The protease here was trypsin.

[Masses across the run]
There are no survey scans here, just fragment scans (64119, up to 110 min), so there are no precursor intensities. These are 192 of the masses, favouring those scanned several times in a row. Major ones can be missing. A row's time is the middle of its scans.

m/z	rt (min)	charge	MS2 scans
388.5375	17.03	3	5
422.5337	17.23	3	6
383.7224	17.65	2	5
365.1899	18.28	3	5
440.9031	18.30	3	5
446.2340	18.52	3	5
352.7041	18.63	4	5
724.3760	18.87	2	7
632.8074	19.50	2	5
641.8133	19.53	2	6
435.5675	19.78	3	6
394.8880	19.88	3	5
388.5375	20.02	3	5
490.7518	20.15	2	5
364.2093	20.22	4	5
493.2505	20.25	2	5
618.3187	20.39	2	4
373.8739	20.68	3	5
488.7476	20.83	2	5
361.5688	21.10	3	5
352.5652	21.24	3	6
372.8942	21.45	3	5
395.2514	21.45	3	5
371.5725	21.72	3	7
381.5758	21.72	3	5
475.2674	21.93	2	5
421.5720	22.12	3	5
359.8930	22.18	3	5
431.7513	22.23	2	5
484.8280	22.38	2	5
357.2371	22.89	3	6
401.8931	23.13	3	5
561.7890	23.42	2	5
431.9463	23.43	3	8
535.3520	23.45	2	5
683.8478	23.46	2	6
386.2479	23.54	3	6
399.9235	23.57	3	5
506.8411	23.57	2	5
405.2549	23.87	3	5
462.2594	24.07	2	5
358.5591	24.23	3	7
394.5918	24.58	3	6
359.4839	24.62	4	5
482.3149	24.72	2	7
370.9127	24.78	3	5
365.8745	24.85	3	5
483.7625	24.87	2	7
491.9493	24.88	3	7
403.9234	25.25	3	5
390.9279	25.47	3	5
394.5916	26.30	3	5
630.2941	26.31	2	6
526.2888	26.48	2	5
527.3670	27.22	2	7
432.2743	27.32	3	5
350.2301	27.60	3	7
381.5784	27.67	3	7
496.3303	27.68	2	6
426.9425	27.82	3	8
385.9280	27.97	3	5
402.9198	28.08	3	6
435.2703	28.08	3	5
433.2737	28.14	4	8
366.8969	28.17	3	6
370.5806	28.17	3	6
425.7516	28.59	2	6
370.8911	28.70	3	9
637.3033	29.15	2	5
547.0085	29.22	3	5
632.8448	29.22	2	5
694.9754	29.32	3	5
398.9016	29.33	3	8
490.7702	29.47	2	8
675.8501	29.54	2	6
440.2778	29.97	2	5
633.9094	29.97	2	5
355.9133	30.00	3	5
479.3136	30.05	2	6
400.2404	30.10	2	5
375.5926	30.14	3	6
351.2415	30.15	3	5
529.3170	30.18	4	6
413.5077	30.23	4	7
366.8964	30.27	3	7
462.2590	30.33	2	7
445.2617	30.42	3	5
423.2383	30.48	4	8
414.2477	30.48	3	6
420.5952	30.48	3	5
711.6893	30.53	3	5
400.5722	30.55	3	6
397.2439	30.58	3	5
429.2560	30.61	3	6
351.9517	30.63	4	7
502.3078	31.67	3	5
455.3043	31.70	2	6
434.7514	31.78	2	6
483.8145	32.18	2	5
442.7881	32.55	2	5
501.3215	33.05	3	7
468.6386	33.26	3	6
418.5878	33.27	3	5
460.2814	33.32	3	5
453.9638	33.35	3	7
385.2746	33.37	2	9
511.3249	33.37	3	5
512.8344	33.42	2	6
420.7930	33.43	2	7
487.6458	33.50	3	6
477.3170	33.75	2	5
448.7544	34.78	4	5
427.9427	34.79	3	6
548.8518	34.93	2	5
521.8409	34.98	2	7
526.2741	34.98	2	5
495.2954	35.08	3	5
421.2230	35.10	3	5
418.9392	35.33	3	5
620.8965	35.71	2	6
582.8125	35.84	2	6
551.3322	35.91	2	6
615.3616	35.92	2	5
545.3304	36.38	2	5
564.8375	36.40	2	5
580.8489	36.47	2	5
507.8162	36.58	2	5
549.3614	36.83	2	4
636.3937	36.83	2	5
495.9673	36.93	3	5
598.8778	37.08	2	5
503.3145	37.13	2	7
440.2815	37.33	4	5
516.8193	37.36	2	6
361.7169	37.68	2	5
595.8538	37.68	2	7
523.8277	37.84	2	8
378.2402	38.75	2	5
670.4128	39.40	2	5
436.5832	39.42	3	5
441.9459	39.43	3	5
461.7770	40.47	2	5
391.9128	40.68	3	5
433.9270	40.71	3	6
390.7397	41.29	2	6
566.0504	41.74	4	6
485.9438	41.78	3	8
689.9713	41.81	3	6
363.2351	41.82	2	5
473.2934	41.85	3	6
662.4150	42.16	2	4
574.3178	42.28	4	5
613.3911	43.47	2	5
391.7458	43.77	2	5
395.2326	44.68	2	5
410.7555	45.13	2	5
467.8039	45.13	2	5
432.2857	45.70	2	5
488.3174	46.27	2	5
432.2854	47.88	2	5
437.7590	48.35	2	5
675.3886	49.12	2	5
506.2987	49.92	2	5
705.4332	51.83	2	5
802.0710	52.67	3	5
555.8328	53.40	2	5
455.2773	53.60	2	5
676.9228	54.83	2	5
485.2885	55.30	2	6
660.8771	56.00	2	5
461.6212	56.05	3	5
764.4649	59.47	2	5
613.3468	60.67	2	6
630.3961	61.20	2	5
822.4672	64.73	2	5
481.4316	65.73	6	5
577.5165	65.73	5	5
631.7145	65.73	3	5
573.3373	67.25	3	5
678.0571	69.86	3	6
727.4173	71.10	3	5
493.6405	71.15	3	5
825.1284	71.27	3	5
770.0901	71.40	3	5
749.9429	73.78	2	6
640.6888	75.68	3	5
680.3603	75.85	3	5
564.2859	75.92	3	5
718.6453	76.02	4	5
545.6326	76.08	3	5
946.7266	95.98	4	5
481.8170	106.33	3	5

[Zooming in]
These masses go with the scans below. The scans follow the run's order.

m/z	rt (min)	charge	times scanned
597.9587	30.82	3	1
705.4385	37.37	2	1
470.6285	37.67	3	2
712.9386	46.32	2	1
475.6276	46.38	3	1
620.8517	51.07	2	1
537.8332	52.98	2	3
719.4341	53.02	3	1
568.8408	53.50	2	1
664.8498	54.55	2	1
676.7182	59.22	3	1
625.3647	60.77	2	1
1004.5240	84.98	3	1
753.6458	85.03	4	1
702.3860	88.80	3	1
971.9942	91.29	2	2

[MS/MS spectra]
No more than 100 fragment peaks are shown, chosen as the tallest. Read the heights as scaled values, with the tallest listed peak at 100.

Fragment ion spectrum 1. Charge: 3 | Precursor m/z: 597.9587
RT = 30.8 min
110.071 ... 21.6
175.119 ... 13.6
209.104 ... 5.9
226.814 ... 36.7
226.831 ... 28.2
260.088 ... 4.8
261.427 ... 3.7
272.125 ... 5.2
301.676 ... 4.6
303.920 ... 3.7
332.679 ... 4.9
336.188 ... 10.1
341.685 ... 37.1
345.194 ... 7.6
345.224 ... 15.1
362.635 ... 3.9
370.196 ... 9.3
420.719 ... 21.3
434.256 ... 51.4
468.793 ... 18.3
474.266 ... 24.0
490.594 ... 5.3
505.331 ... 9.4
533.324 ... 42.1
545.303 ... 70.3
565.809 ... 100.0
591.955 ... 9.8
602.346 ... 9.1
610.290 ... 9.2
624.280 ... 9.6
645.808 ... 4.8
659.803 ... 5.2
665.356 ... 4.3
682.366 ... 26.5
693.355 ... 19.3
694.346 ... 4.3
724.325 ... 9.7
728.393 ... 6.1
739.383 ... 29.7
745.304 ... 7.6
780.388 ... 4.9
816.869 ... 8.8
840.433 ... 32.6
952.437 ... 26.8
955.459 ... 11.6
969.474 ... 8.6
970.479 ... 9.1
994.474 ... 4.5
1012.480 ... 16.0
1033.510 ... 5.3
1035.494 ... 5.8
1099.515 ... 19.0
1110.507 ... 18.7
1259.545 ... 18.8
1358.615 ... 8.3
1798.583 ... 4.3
Peaks accounted for:
| m/z | ion |
|---|---|
| 175.119 | y1 |
| 345.224 | y3 |
| 474.266 | y4 |
| 545.303 | y5 |
| 682.366 | y6 |
| 341.685 | y6(2+) |
| 739.383 | y7 |
| 370.196 | y7(2+) |
| 840.433 | y8 |
| 420.719 | y8(2+) |
| 955.459 | y9 |
| 1012.480 | y10 |
| 1099.515 | y11 |
| 1259.545 | y12 |
| 1358.615 | y13 |
| 434.256 | b1 |
| 533.324 | b2 |
| 693.355 | b3 |
| 780.388 | b4 |
| 952.437 | b6 |
| 1110.507 | b8 |
| 624.280 | b9(2+) |
| 659.803 | b10(2+) |
| 724.325 | b11(2+) |
| 332.679 | y6-H2O(2+) |
| 994.474 | y10-H2O |
| 505.331 | a2 |
| 665.356 | a3 |
| 591.955 | parent-H2O(3+) |
| 209.104 | int. HA |
| 260.088 | int. SGD |
| 272.125 | int. AEA |
| 110.071 | immonium H |
Ranking:
* [TMTpro]-EVC[Carbamidomethyl]SGDTGHAEAVR (99%)

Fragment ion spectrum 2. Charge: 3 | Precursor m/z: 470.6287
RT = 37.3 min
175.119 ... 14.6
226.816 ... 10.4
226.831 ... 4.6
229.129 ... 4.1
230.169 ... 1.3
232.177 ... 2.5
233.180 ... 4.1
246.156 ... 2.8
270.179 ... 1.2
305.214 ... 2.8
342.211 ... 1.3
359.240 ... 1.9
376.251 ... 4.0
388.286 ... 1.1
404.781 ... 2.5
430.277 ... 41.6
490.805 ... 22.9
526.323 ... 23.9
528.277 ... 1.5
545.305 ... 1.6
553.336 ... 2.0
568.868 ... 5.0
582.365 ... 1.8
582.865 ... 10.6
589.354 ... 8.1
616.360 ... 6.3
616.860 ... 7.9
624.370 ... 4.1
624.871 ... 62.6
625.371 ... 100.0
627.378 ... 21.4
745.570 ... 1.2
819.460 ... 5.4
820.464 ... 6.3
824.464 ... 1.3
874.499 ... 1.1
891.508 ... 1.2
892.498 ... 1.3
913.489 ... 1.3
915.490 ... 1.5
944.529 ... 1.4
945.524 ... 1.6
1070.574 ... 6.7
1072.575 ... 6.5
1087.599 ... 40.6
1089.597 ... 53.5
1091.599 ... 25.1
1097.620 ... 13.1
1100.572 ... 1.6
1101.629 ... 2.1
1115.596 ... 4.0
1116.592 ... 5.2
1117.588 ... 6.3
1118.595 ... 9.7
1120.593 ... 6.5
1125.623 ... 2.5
Peaks accounted for:
| m/z | ion |
|---|---|
| 175.119 | y1 |
| 246.156 | y2 |
| 359.240 | y3 |
| 430.277 | y4 |
| 545.305 | y5 |
| 376.251 | b1 |
| 404.781 | b2(2+) |
| 490.805 | b4(2+) |
| 526.323 | b5(2+) |
| 582.865 | b6(2+) |
| 229.129 | y2-NH3 |
| 342.211 | y3-NH3 |
| 528.277 | y5-NH3 |
| 305.214 | whole tag |
Ranking:
* [TMTpro]-AK[TMTpro]GDALAR (99%)

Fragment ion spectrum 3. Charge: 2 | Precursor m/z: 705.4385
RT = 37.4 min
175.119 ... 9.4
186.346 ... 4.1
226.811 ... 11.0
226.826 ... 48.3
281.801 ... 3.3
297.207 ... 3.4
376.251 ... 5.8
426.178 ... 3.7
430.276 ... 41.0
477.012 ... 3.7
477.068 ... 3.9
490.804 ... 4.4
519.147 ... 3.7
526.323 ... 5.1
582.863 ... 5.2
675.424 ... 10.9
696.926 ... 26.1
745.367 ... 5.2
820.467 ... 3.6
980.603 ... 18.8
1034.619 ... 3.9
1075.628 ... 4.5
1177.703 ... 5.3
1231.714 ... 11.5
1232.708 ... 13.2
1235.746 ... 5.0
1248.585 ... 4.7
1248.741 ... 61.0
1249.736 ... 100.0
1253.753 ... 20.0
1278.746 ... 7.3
The same neutral mass as scan 2, in a different charge state and at about the same time. Shared peaks include that scan's b1, b4(2+), b5(2+), b6(2+), y1 and y4.
Peaks accounted for:
| m/z | ion |
|---|---|
| 175.119 | y1 |
| 430.276 | y4 |
| 1034.619 | y7 |
| 376.251 | b1 |
| 980.603 | b4 |
| 490.804 | b4(2+) |
| 526.323 | b5(2+) |
| 582.863 | b6(2+) |
| 696.926 | parent-NH3(2+) |
Ranking:
* [TMTpro]-AK[TMTpro]GDALAR (98%)

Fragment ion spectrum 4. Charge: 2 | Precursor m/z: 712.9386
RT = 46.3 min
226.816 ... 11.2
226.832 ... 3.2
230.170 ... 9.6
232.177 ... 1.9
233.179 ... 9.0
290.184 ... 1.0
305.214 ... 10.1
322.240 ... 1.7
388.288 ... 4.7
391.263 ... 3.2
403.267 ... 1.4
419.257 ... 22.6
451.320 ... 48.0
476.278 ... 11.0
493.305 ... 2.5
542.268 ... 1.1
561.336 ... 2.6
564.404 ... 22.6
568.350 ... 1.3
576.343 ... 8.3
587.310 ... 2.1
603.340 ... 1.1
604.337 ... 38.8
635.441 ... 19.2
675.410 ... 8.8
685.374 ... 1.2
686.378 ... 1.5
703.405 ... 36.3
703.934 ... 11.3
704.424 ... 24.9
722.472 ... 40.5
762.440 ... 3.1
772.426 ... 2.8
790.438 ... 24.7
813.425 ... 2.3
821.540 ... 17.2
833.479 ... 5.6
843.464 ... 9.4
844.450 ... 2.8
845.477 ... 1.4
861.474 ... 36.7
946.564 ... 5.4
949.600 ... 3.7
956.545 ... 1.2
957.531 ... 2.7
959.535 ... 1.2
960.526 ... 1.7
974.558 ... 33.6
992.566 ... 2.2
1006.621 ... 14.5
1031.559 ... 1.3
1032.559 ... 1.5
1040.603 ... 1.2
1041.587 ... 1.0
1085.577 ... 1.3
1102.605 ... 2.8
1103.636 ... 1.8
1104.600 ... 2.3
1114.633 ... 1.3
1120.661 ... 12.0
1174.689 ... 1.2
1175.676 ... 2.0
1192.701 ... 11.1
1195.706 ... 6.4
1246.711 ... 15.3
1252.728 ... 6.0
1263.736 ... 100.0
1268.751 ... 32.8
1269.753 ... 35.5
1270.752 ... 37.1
Peaks accounted for:
| m/z | ion |
|---|---|
| 451.320 | y1 |
| 564.404 | y2 |
| 635.441 | y3 |
| 722.472 | y4 |
| 821.540 | y5 |
| 949.600 | y6 |
| 1006.621 | y7 |
| 419.257 | b1 |
| 476.278 | b2 |
| 604.337 | b3 |
| 703.405 | b4 |
| 790.438 | b5 |
| 861.474 | b6 |
| 974.558 | b7 |
| 587.310 | b3-NH3 |
| 686.378 | b4-NH3 |
| 772.426 | b5-H2O |
| 843.464 | b6-H2O |
| 844.450 | b6-NH3 |
| 956.545 | b7-H2O |
| 957.531 | b7-NH3 |
| 391.263 | a1 |
| 576.343 | a3 |
| 675.410 | a4 |
| 762.440 | a5 |
| 833.479 | a6 |
| 946.564 | a7 |
| 703.934 | parent-H2O(2+) |
| 704.424 | parent-NH3(2+) |
| 305.214 | whole tag |
Ranking:
* [TMTpro]-NGQVSAIK[TMTpro] (99%)

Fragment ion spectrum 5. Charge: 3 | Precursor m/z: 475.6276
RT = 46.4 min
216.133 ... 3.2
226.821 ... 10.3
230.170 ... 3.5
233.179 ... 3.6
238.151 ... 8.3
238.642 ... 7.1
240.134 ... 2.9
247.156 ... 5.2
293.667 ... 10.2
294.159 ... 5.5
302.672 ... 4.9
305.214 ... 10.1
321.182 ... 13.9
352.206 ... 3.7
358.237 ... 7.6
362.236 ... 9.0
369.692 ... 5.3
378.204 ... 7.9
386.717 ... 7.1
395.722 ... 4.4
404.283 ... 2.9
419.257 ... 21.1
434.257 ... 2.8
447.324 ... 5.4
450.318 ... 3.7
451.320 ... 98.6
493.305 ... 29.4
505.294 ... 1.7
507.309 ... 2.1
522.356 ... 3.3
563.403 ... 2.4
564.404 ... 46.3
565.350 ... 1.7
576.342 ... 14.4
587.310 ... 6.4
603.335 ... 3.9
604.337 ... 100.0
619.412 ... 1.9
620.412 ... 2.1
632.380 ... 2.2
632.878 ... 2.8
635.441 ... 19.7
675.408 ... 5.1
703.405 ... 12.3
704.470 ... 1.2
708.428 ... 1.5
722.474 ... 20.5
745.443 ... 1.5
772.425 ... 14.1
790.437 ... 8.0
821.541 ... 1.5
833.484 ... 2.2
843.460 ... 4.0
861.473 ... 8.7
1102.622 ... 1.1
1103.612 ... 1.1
The same neutral mass as scan 4, at another charge and at about the same time. The peaks in common include scan 4's b4, b5, b6, y1, y2, y3, y4 and y5.
Peaks accounted for:
| m/z | ion |
|---|---|
| 451.320 | y1 |
| 564.404 | y2 |
| 635.441 | y3 |
| 722.474 | y4 |
| 821.541 | y5 |
| 419.257 | b1 |
| 604.337 | b3 |
| 703.405 | b4 |
| 790.437 | b5 |
| 861.473 | b6 |
| 587.310 | b3-NH3 |
| 772.425 | b5-H2O |
| 843.460 | b6-H2O |
| 576.342 | a3 |
| 675.408 | a4 |
| 833.484 | a6 |
| 305.214 | whole tag |
Ranking:
* [TMTpro]-NGQVSAIK[TMTpro] (99%)

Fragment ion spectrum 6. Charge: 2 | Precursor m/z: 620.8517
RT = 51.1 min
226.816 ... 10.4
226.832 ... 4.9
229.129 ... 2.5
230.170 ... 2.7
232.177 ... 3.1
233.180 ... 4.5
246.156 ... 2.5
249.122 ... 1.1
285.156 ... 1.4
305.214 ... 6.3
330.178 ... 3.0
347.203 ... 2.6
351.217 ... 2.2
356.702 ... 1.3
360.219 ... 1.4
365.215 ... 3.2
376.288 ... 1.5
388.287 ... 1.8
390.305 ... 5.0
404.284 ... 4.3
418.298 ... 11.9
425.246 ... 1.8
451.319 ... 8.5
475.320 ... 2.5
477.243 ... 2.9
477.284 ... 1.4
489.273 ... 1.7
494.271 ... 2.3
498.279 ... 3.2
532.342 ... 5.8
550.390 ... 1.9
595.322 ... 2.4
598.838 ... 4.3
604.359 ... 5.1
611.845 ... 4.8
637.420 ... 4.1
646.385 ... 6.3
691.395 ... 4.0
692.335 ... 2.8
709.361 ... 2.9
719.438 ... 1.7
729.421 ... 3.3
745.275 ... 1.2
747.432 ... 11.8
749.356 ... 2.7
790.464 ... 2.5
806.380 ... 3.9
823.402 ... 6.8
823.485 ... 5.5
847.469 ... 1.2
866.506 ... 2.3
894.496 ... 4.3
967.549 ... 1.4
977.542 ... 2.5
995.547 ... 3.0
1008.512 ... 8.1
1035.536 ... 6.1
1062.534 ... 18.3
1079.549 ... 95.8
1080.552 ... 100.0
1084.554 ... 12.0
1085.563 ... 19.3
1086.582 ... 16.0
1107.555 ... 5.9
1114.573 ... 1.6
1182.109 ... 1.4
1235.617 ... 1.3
Peaks accounted for:
| m/z | ion |
|---|---|
| 246.156 | y2 |
| 347.203 | y3 |
| 494.271 | y4 |
| 595.322 | y5 |
| 709.361 | y6 |
| 823.402 | y7 |
| 418.298 | b1 |
| 532.342 | b2 |
| 646.385 | b3 |
| 747.432 | b4 |
| 894.496 | b5 |
| 995.547 | b6 |
| 229.129 | y2-NH3 |
| 330.178 | y3-NH3 |
| 477.243 | y4-NH3 |
| 692.335 | y6-NH3 |
| 806.380 | y7-NH3 |
| 729.421 | b4-H2O |
| 977.542 | b6-H2O |
| 390.305 | a1 |
| 719.438 | a4 |
| 866.506 | a5 |
| 967.549 | a6 |
| 611.845 | parent-H2O(2+) |
| 305.214 | whole tag |
Ranking:
* [TMTpro]-LNNTFTAR (99%)

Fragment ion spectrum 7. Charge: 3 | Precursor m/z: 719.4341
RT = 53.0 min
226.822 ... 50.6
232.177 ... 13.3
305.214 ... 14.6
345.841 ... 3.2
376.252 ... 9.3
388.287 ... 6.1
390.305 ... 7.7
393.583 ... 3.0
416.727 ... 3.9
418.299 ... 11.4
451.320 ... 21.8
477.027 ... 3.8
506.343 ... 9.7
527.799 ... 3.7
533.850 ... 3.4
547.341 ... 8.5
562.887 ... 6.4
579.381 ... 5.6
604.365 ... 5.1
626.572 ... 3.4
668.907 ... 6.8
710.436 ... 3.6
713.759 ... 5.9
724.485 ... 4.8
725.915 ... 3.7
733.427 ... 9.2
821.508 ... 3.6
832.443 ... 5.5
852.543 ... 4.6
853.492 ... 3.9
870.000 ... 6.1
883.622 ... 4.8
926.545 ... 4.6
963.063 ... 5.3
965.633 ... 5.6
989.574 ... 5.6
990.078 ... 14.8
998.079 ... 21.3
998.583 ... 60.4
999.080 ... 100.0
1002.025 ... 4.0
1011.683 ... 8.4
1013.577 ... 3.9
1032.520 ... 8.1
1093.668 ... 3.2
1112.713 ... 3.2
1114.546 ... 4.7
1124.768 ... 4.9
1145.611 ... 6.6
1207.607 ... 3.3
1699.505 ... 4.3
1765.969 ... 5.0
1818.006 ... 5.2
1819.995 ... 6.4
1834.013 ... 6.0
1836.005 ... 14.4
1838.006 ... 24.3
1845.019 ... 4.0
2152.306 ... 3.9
Peaks accounted for:
| m/z | ion |
|---|---|
| 451.320 | y1 |
| 883.622 | y2 |
| 1011.683 | y4 |
| 506.343 | y4(2+) |
| 1124.768 | y5 |
| 562.887 | y5(2+) |
| 870.000 | y11(2+) |
| 418.299 | b1 |
| 547.341 | b2 |
| 604.365 | b3 |
| 832.443 | b5 |
| 1032.520 | b7 |
| 1145.611 | b8 |
| 853.492 | b11(2+) |
| 390.305 | a1 |
| 713.759 | parent-NH3(3+) |
| 305.214 | whole tag |
Ranking:
* [TMTpro]-LEGNNAELGAK[TMTpro]K[TMTpro] (99%)

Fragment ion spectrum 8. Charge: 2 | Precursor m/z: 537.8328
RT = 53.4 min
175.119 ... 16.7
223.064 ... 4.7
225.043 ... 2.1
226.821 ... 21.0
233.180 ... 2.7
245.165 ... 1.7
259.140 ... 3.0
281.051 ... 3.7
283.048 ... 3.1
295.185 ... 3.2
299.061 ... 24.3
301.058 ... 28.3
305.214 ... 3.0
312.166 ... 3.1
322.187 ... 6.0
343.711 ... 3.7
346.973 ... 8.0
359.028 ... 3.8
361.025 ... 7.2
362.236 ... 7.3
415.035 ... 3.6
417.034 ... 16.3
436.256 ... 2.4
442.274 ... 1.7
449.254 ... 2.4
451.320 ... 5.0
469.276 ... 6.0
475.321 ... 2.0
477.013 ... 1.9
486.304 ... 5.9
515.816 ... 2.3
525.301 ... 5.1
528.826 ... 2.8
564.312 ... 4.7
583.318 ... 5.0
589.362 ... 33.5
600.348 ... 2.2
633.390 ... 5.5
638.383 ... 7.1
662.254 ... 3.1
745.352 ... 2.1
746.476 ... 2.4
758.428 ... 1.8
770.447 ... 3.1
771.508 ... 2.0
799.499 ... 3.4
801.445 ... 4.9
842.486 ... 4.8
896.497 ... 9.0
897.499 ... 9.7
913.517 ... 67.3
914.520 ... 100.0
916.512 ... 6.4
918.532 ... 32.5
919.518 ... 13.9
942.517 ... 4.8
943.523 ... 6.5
Peaks accounted for:
| m/z | ion |
|---|---|
| 175.119 | y1 |
| 486.304 | y4 |
| 600.348 | y5 |
| 362.236 | b1 |
| 475.321 | b2 |
| 589.362 | b3 |
| 799.499 | b5 |
| 259.140 | y2-NH3 |
| 469.276 | y4-NH3 |
| 583.318 | y5-NH3 |
| 771.508 | a5 |
| 528.826 | parent-H2O(2+) |
| 305.214 | whole tag |
Ranking:
* [TMTpro]-GLNPLTR (95%)

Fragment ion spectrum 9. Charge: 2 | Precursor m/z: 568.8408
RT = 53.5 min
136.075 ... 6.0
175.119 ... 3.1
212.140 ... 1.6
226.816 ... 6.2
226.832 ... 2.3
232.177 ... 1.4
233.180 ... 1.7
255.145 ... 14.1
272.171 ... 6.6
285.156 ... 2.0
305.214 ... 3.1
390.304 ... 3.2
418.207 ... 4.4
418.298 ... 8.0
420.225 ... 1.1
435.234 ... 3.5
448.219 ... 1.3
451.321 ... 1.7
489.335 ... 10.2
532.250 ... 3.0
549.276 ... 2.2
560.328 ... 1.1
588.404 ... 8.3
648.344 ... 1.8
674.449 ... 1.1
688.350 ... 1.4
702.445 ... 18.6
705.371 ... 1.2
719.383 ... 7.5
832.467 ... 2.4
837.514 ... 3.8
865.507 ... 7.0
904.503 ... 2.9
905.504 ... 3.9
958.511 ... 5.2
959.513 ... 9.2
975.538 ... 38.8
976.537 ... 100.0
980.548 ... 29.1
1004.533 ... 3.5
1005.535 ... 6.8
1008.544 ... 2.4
Peaks accounted for:
| m/z | ion |
|---|---|
| 175.119 | y1 |
| 272.171 | y2 |
| 435.234 | y3 |
| 549.276 | y4 |
| 648.344 | y5 |
| 719.383 | y6 |
| 418.298 | b1 |
| 489.335 | b2 |
| 588.404 | b3 |
| 702.445 | b4 |
| 865.507 | b5 |
| 255.145 | y2-NH3 |
| 418.207 | y3-NH3 |
| 532.250 | y4-NH3 |
| 390.304 | a1 |
| 674.449 | a4 |
| 837.514 | a5 |
| 560.328 | parent-NH3(2+) |
| 285.156 | int. AVN |
| 448.219 | int. AVNY |
| 136.075 | immonium Y |
| 305.214 | whole tag |
Ranking:
* [TMTpro]-IAVNYPR (99%)

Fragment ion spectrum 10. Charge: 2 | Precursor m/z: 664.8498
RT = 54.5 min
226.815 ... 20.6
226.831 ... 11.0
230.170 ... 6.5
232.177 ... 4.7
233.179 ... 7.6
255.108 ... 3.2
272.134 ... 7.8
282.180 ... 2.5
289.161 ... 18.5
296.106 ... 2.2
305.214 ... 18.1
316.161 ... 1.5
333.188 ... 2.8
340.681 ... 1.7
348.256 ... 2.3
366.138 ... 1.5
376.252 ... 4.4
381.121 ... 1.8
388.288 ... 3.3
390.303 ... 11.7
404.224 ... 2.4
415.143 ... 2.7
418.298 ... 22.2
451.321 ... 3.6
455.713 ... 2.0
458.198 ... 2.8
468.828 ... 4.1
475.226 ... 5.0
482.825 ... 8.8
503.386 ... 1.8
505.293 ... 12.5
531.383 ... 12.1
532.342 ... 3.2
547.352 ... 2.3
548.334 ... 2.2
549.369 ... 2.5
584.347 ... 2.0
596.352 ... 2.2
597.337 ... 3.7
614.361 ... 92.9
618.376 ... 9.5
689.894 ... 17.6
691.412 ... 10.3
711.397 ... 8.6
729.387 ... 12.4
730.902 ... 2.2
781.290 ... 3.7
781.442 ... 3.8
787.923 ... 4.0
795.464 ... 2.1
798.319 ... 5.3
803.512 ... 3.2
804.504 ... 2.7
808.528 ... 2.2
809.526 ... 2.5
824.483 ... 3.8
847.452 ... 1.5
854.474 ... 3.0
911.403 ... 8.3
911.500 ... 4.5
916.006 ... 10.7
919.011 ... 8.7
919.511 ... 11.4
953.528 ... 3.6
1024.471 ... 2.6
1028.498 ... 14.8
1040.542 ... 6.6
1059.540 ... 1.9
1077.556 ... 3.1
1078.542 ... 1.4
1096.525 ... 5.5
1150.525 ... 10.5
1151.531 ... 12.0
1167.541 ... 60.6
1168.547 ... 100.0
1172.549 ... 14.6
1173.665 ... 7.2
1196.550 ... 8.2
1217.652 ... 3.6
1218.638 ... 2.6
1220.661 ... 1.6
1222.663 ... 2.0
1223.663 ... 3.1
Peaks accounted for:
| m/z | ion |
|---|---|
| 289.161 | y2 |
| 475.226 | y4 |
| 798.319 | y6 |
| 911.403 | y7 |
| 418.298 | b1 |
| 531.383 | b2 |
| 691.412 | b3 |
| 854.474 | b4 |
| 911.500 | b5 |
| 1040.542 | b6 |
| 272.134 | y2-NH3 |
| 458.198 | y4-NH3 |
| 781.290 | y6-NH3 |
| 390.303 | a1 |
| 503.386 | a2 |
| 305.214 | whole tag |
Ranking:
* [TMTpro]-LIC[Carbamidomethyl]YGENR (99%)

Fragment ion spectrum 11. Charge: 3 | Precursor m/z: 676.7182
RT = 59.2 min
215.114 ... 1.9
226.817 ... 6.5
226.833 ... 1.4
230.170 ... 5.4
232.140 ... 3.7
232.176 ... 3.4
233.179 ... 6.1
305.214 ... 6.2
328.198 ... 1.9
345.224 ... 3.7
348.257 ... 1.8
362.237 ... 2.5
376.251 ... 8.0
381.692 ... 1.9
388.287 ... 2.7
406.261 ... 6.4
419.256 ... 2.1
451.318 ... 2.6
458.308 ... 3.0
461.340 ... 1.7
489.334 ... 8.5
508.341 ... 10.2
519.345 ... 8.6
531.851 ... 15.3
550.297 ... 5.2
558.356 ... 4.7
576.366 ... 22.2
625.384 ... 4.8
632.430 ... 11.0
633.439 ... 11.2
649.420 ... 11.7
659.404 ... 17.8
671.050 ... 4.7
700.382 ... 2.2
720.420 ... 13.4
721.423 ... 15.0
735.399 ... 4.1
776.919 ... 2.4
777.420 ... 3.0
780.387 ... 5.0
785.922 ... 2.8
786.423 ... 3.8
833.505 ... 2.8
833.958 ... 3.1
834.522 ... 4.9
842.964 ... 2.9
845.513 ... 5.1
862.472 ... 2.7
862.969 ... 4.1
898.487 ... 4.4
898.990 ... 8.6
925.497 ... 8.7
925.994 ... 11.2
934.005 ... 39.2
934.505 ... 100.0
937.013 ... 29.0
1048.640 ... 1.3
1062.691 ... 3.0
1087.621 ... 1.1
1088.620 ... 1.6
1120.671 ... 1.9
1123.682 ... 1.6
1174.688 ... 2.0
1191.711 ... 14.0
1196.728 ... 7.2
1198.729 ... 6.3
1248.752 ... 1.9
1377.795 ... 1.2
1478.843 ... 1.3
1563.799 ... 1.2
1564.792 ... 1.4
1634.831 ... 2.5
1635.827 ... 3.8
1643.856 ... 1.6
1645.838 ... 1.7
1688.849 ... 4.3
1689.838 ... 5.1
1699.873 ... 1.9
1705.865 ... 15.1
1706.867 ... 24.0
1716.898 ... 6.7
Peaks accounted for:
| m/z | ion |
|---|---|
| 232.140 | y2 |
| 345.224 | y3 |
| 458.308 | y4 |
| 1062.691 | y7 |
| 531.851 | y7(2+) |
| 1248.752 | y9 |
| 1377.795 | y10 |
| 1478.843 | y11 |
| 833.958 | y13(2+) |
| 362.237 | b1 |
| 419.256 | b2 |
| 550.297 | b3 |
| 780.387 | b5 |
| 735.399 | b9(2+) |
| 785.922 | b10(2+) |
| 215.114 | y2-NH3 |
| 328.198 | y3-NH3 |
| 776.919 | b10-H2O(2+) |
| 305.214 | whole tag |
| 777.420 | b10-H2O(2+) M+1 |
| 786.423 | b10(2+) M+1 |
Ranking:
* [TMTpro]-GGMTEADK[TMTpro]ATLLGR (90%)

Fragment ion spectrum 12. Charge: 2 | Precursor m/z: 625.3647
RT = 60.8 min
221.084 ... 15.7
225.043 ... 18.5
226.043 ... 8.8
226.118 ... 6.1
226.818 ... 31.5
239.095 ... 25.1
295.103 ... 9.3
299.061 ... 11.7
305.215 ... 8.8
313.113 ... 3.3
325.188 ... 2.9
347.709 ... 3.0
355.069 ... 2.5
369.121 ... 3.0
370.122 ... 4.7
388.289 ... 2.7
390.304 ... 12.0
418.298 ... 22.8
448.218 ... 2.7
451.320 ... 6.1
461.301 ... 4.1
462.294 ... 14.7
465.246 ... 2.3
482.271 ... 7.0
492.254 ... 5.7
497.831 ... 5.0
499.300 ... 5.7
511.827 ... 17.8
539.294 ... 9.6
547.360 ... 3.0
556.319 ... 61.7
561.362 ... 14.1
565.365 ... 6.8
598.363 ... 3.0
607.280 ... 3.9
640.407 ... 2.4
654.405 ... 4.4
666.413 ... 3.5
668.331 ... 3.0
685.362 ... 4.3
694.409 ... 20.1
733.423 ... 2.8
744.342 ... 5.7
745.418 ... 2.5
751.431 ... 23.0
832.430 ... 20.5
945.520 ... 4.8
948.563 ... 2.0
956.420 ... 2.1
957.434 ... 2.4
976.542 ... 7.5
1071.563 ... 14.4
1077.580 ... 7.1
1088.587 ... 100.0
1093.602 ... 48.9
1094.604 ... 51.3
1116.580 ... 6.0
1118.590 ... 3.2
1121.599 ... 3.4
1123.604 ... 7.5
Peaks accounted for:
| m/z | ion |
|---|---|
| 499.300 | y4 |
| 556.319 | y5 |
| 685.362 | y6 |
| 832.430 | y7 |
| 418.298 | b1 |
| 565.365 | b2 |
| 694.409 | b3 |
| 751.431 | b4 |
| 976.542 | b6 |
| 482.271 | y4-NH3 |
| 539.294 | y5-NH3 |
| 668.331 | y6-NH3 |
| 547.360 | b2-H2O |
| 733.423 | b4-H2O |
| 390.304 | a1 |
| 666.413 | a3 |
| 325.188 | int. PQV |
| 305.215 | whole tag |
Ranking:
* [TMTpro]-IFEGPQVR (99%)

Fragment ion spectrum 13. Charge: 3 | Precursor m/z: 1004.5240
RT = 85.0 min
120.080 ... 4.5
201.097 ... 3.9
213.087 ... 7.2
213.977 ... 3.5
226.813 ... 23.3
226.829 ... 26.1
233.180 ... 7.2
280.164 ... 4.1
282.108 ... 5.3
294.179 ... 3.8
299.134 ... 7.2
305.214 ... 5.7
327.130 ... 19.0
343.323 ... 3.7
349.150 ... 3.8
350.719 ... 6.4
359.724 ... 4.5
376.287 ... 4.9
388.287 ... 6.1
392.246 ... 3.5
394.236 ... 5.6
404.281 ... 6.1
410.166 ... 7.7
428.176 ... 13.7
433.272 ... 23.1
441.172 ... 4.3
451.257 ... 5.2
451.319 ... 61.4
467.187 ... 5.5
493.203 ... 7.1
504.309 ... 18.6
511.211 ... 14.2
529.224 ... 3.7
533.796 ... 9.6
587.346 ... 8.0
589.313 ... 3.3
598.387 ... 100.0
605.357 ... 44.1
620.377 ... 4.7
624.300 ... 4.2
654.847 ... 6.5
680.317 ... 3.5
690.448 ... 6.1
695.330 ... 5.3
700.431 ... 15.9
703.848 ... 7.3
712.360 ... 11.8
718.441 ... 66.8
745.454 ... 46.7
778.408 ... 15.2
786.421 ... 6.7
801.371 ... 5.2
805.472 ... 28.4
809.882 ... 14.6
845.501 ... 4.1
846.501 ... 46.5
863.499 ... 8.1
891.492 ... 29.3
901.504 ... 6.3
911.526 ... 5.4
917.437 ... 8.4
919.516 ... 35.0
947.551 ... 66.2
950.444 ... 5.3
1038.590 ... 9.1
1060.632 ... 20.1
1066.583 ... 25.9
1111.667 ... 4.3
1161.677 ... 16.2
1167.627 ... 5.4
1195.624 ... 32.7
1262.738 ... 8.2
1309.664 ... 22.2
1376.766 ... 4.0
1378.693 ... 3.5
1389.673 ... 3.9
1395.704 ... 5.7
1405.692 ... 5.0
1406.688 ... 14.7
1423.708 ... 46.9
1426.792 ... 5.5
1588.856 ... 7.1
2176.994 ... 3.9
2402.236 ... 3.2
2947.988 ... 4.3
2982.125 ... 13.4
Peaks accounted for:
| m/z | ion |
|---|---|
| 451.319 | y1 |
| 598.387 | y2 |
| 745.454 | y3 |
| 846.501 | y4 |
| 947.551 | y5 |
| 1060.632 | y6 |
| 1161.677 | y7 |
| 1262.738 | y8 |
| 1376.766 | y9 |
| 1588.856 | y11 |
| 433.272 | b1 |
| 504.309 | b2 |
| 605.357 | b3 |
| 718.441 | b4 |
| 805.472 | b5 |
| 919.516 | b6 |
| 1066.583 | b7 |
| 1195.624 | b8 |
| 1309.664 | b9 |
| 1423.708 | b10 |
| 786.421 | y11-NH3(2+) |
| 587.346 | b3-H2O |
| 700.431 | b4-H2O |
| 901.504 | b6-H2O |
| 1405.692 | b10-H2O |
| 1406.688 | b10-NH3 |
| 690.448 | a4 |
| 1038.590 | a7 |
| 1167.627 | a8 |
| 213.087 | int. PD |
| 327.130 | int. NPD |
| 349.150 | int. SNF |
| 428.176 | int. PDNT |
| 441.172 | int. NNPD |
| 529.224 | int. PDNTT |
| 120.080 | immonium F |
| 305.214 | whole tag |
Ranking:
* [TMTpro]-QATISNFENNPDNTTLTTFFK[TMTpro] (99%)

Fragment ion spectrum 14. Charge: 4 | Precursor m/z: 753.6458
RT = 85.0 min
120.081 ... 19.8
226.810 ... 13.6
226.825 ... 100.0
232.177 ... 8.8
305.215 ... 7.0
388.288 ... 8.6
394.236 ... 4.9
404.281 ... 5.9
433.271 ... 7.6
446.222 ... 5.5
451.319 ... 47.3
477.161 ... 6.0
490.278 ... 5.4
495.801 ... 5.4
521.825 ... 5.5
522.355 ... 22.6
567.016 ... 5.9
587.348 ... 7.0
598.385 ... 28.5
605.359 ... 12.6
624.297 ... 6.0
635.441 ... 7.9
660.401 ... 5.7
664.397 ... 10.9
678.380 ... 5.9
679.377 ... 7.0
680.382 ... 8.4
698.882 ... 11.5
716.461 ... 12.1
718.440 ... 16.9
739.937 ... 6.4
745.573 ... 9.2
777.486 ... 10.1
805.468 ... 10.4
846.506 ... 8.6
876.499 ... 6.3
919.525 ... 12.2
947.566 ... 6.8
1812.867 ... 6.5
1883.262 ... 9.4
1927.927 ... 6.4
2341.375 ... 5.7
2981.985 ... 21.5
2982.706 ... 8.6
The same neutral mass as scan 13, in a different charge state and at about the same time. Shared peaks include scan 13's b3, b4, b5, b6, y1, y2, y4 and y5.
Peaks accounted for:
| m/z | ion |
|---|---|
| 451.319 | y1 |
| 598.385 | y2 |
| 846.506 | y4 |
| 947.566 | y5 |
| 433.271 | b1 |
| 605.359 | b3 |
| 718.440 | b4 |
| 805.468 | b5 |
| 919.525 | b6 |
| 521.825 | y6-H2O(2+) |
| 680.382 | y9-NH3(2+) |
| 587.348 | b3-H2O |
| 120.081 | immonium F |
| 305.215 | whole tag |
Ranking:
* [TMTpro]-QATISNFENNPDNTTLTTFFK[TMTpro] (90%)

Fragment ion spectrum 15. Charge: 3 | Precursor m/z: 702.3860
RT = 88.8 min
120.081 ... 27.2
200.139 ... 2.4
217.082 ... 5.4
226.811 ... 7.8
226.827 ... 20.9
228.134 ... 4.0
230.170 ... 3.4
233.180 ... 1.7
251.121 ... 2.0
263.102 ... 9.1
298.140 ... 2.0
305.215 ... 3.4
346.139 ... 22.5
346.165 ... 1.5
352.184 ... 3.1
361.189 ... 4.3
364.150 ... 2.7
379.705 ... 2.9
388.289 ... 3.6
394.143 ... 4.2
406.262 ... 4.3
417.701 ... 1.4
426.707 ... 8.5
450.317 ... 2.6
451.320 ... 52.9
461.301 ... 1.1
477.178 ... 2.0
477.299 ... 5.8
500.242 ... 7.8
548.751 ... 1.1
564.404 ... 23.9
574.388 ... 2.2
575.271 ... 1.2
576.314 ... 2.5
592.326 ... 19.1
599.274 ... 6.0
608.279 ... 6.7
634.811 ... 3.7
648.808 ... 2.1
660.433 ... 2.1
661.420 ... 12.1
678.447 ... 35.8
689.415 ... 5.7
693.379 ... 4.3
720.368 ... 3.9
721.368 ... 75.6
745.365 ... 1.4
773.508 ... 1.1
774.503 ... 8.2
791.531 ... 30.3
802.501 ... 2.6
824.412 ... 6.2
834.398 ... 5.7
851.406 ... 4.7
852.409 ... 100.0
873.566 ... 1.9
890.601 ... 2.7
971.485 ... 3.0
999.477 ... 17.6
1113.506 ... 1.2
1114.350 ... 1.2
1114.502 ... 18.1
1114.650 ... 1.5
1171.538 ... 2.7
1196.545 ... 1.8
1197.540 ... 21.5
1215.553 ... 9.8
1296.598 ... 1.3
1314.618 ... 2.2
Peaks accounted for:
| m/z | ion |
|---|---|
| 451.320 | y1 |
| 564.404 | y2 |
| 678.447 | y3 |
| 791.531 | y4 |
| 890.601 | y5 |
| 406.262 | b1 |
| 477.299 | b2 |
| 592.326 | b3 |
| 721.368 | b4 |
| 852.409 | b5 |
| 999.477 | b6 |
| 1114.502 | b7 |
| 1215.553 | b8 |
| 1314.618 | b9 |
| 660.433 | y3-H2O |
| 661.420 | y3-NH3 |
| 774.503 | y4-NH3 |
| 873.566 | y5-NH3 |
| 834.398 | b5-H2O |
| 1197.540 | b8-H2O |
| 1296.598 | b9-H2O |
| 824.412 | a5 |
| 971.485 | a6 |
| 200.139 | int. LN-CO |
| 217.082 | int. DT |
| 228.134 | int. LN |
| 263.102 | int. FD |
| 346.139 | int. FDT-H2O |
| 364.150 | int. FDT |
| 394.143 | int. MFD |
| 120.081 | immonium F |
| 305.215 | whole tag |
Ranking:
* [TMTpro]-TADEMFDTVLNLK[TMTpro] (99%)

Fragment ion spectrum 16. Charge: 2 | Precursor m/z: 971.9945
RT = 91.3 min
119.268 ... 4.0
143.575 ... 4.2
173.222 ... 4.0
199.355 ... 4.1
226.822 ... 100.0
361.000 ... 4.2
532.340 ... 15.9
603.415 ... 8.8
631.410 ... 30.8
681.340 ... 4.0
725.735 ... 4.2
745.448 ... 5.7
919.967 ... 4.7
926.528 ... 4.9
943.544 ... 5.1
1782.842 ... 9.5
Peaks accounted for: no ion series assigned
Ranking: no reliable match

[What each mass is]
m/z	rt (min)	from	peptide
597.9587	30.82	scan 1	[TMTpro]-EVC[Carbamidomethyl]SGDTGHAEAVR
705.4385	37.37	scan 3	[TMTpro]-AK[TMTpro]GDALAR
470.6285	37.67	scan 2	[TMTpro]-AK[TMTpro]GDALAR
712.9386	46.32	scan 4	[TMTpro]-NGQVSAIK[TMTpro]
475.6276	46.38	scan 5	[TMTpro]-NGQVSAIK[TMTpro]
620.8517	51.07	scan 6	[TMTpro]-LNNTFTAR
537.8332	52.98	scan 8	[TMTpro]-GLNPLTR
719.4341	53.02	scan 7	[TMTpro]-LEGNNAELGAK[TMTpro]K[TMTpro]
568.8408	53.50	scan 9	[TMTpro]-IAVNYPR
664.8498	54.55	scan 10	[TMTpro]-LIC[Carbamidomethyl]YGENR
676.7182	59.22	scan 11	[TMTpro]-GGMTEADK[TMTpro]ATLLGR
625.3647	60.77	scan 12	[TMTpro]-IFEGPQVR
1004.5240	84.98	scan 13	[TMTpro]-QATISNFENNPDNTTLTTFFK[TMTpro]
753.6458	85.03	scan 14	[TMTpro]-QATISNFENNPDNTTLTTFFK[TMTpro]
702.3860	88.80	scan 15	[TMTpro]-TADEMFDTVLNLK[TMTpro]
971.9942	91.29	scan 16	unknown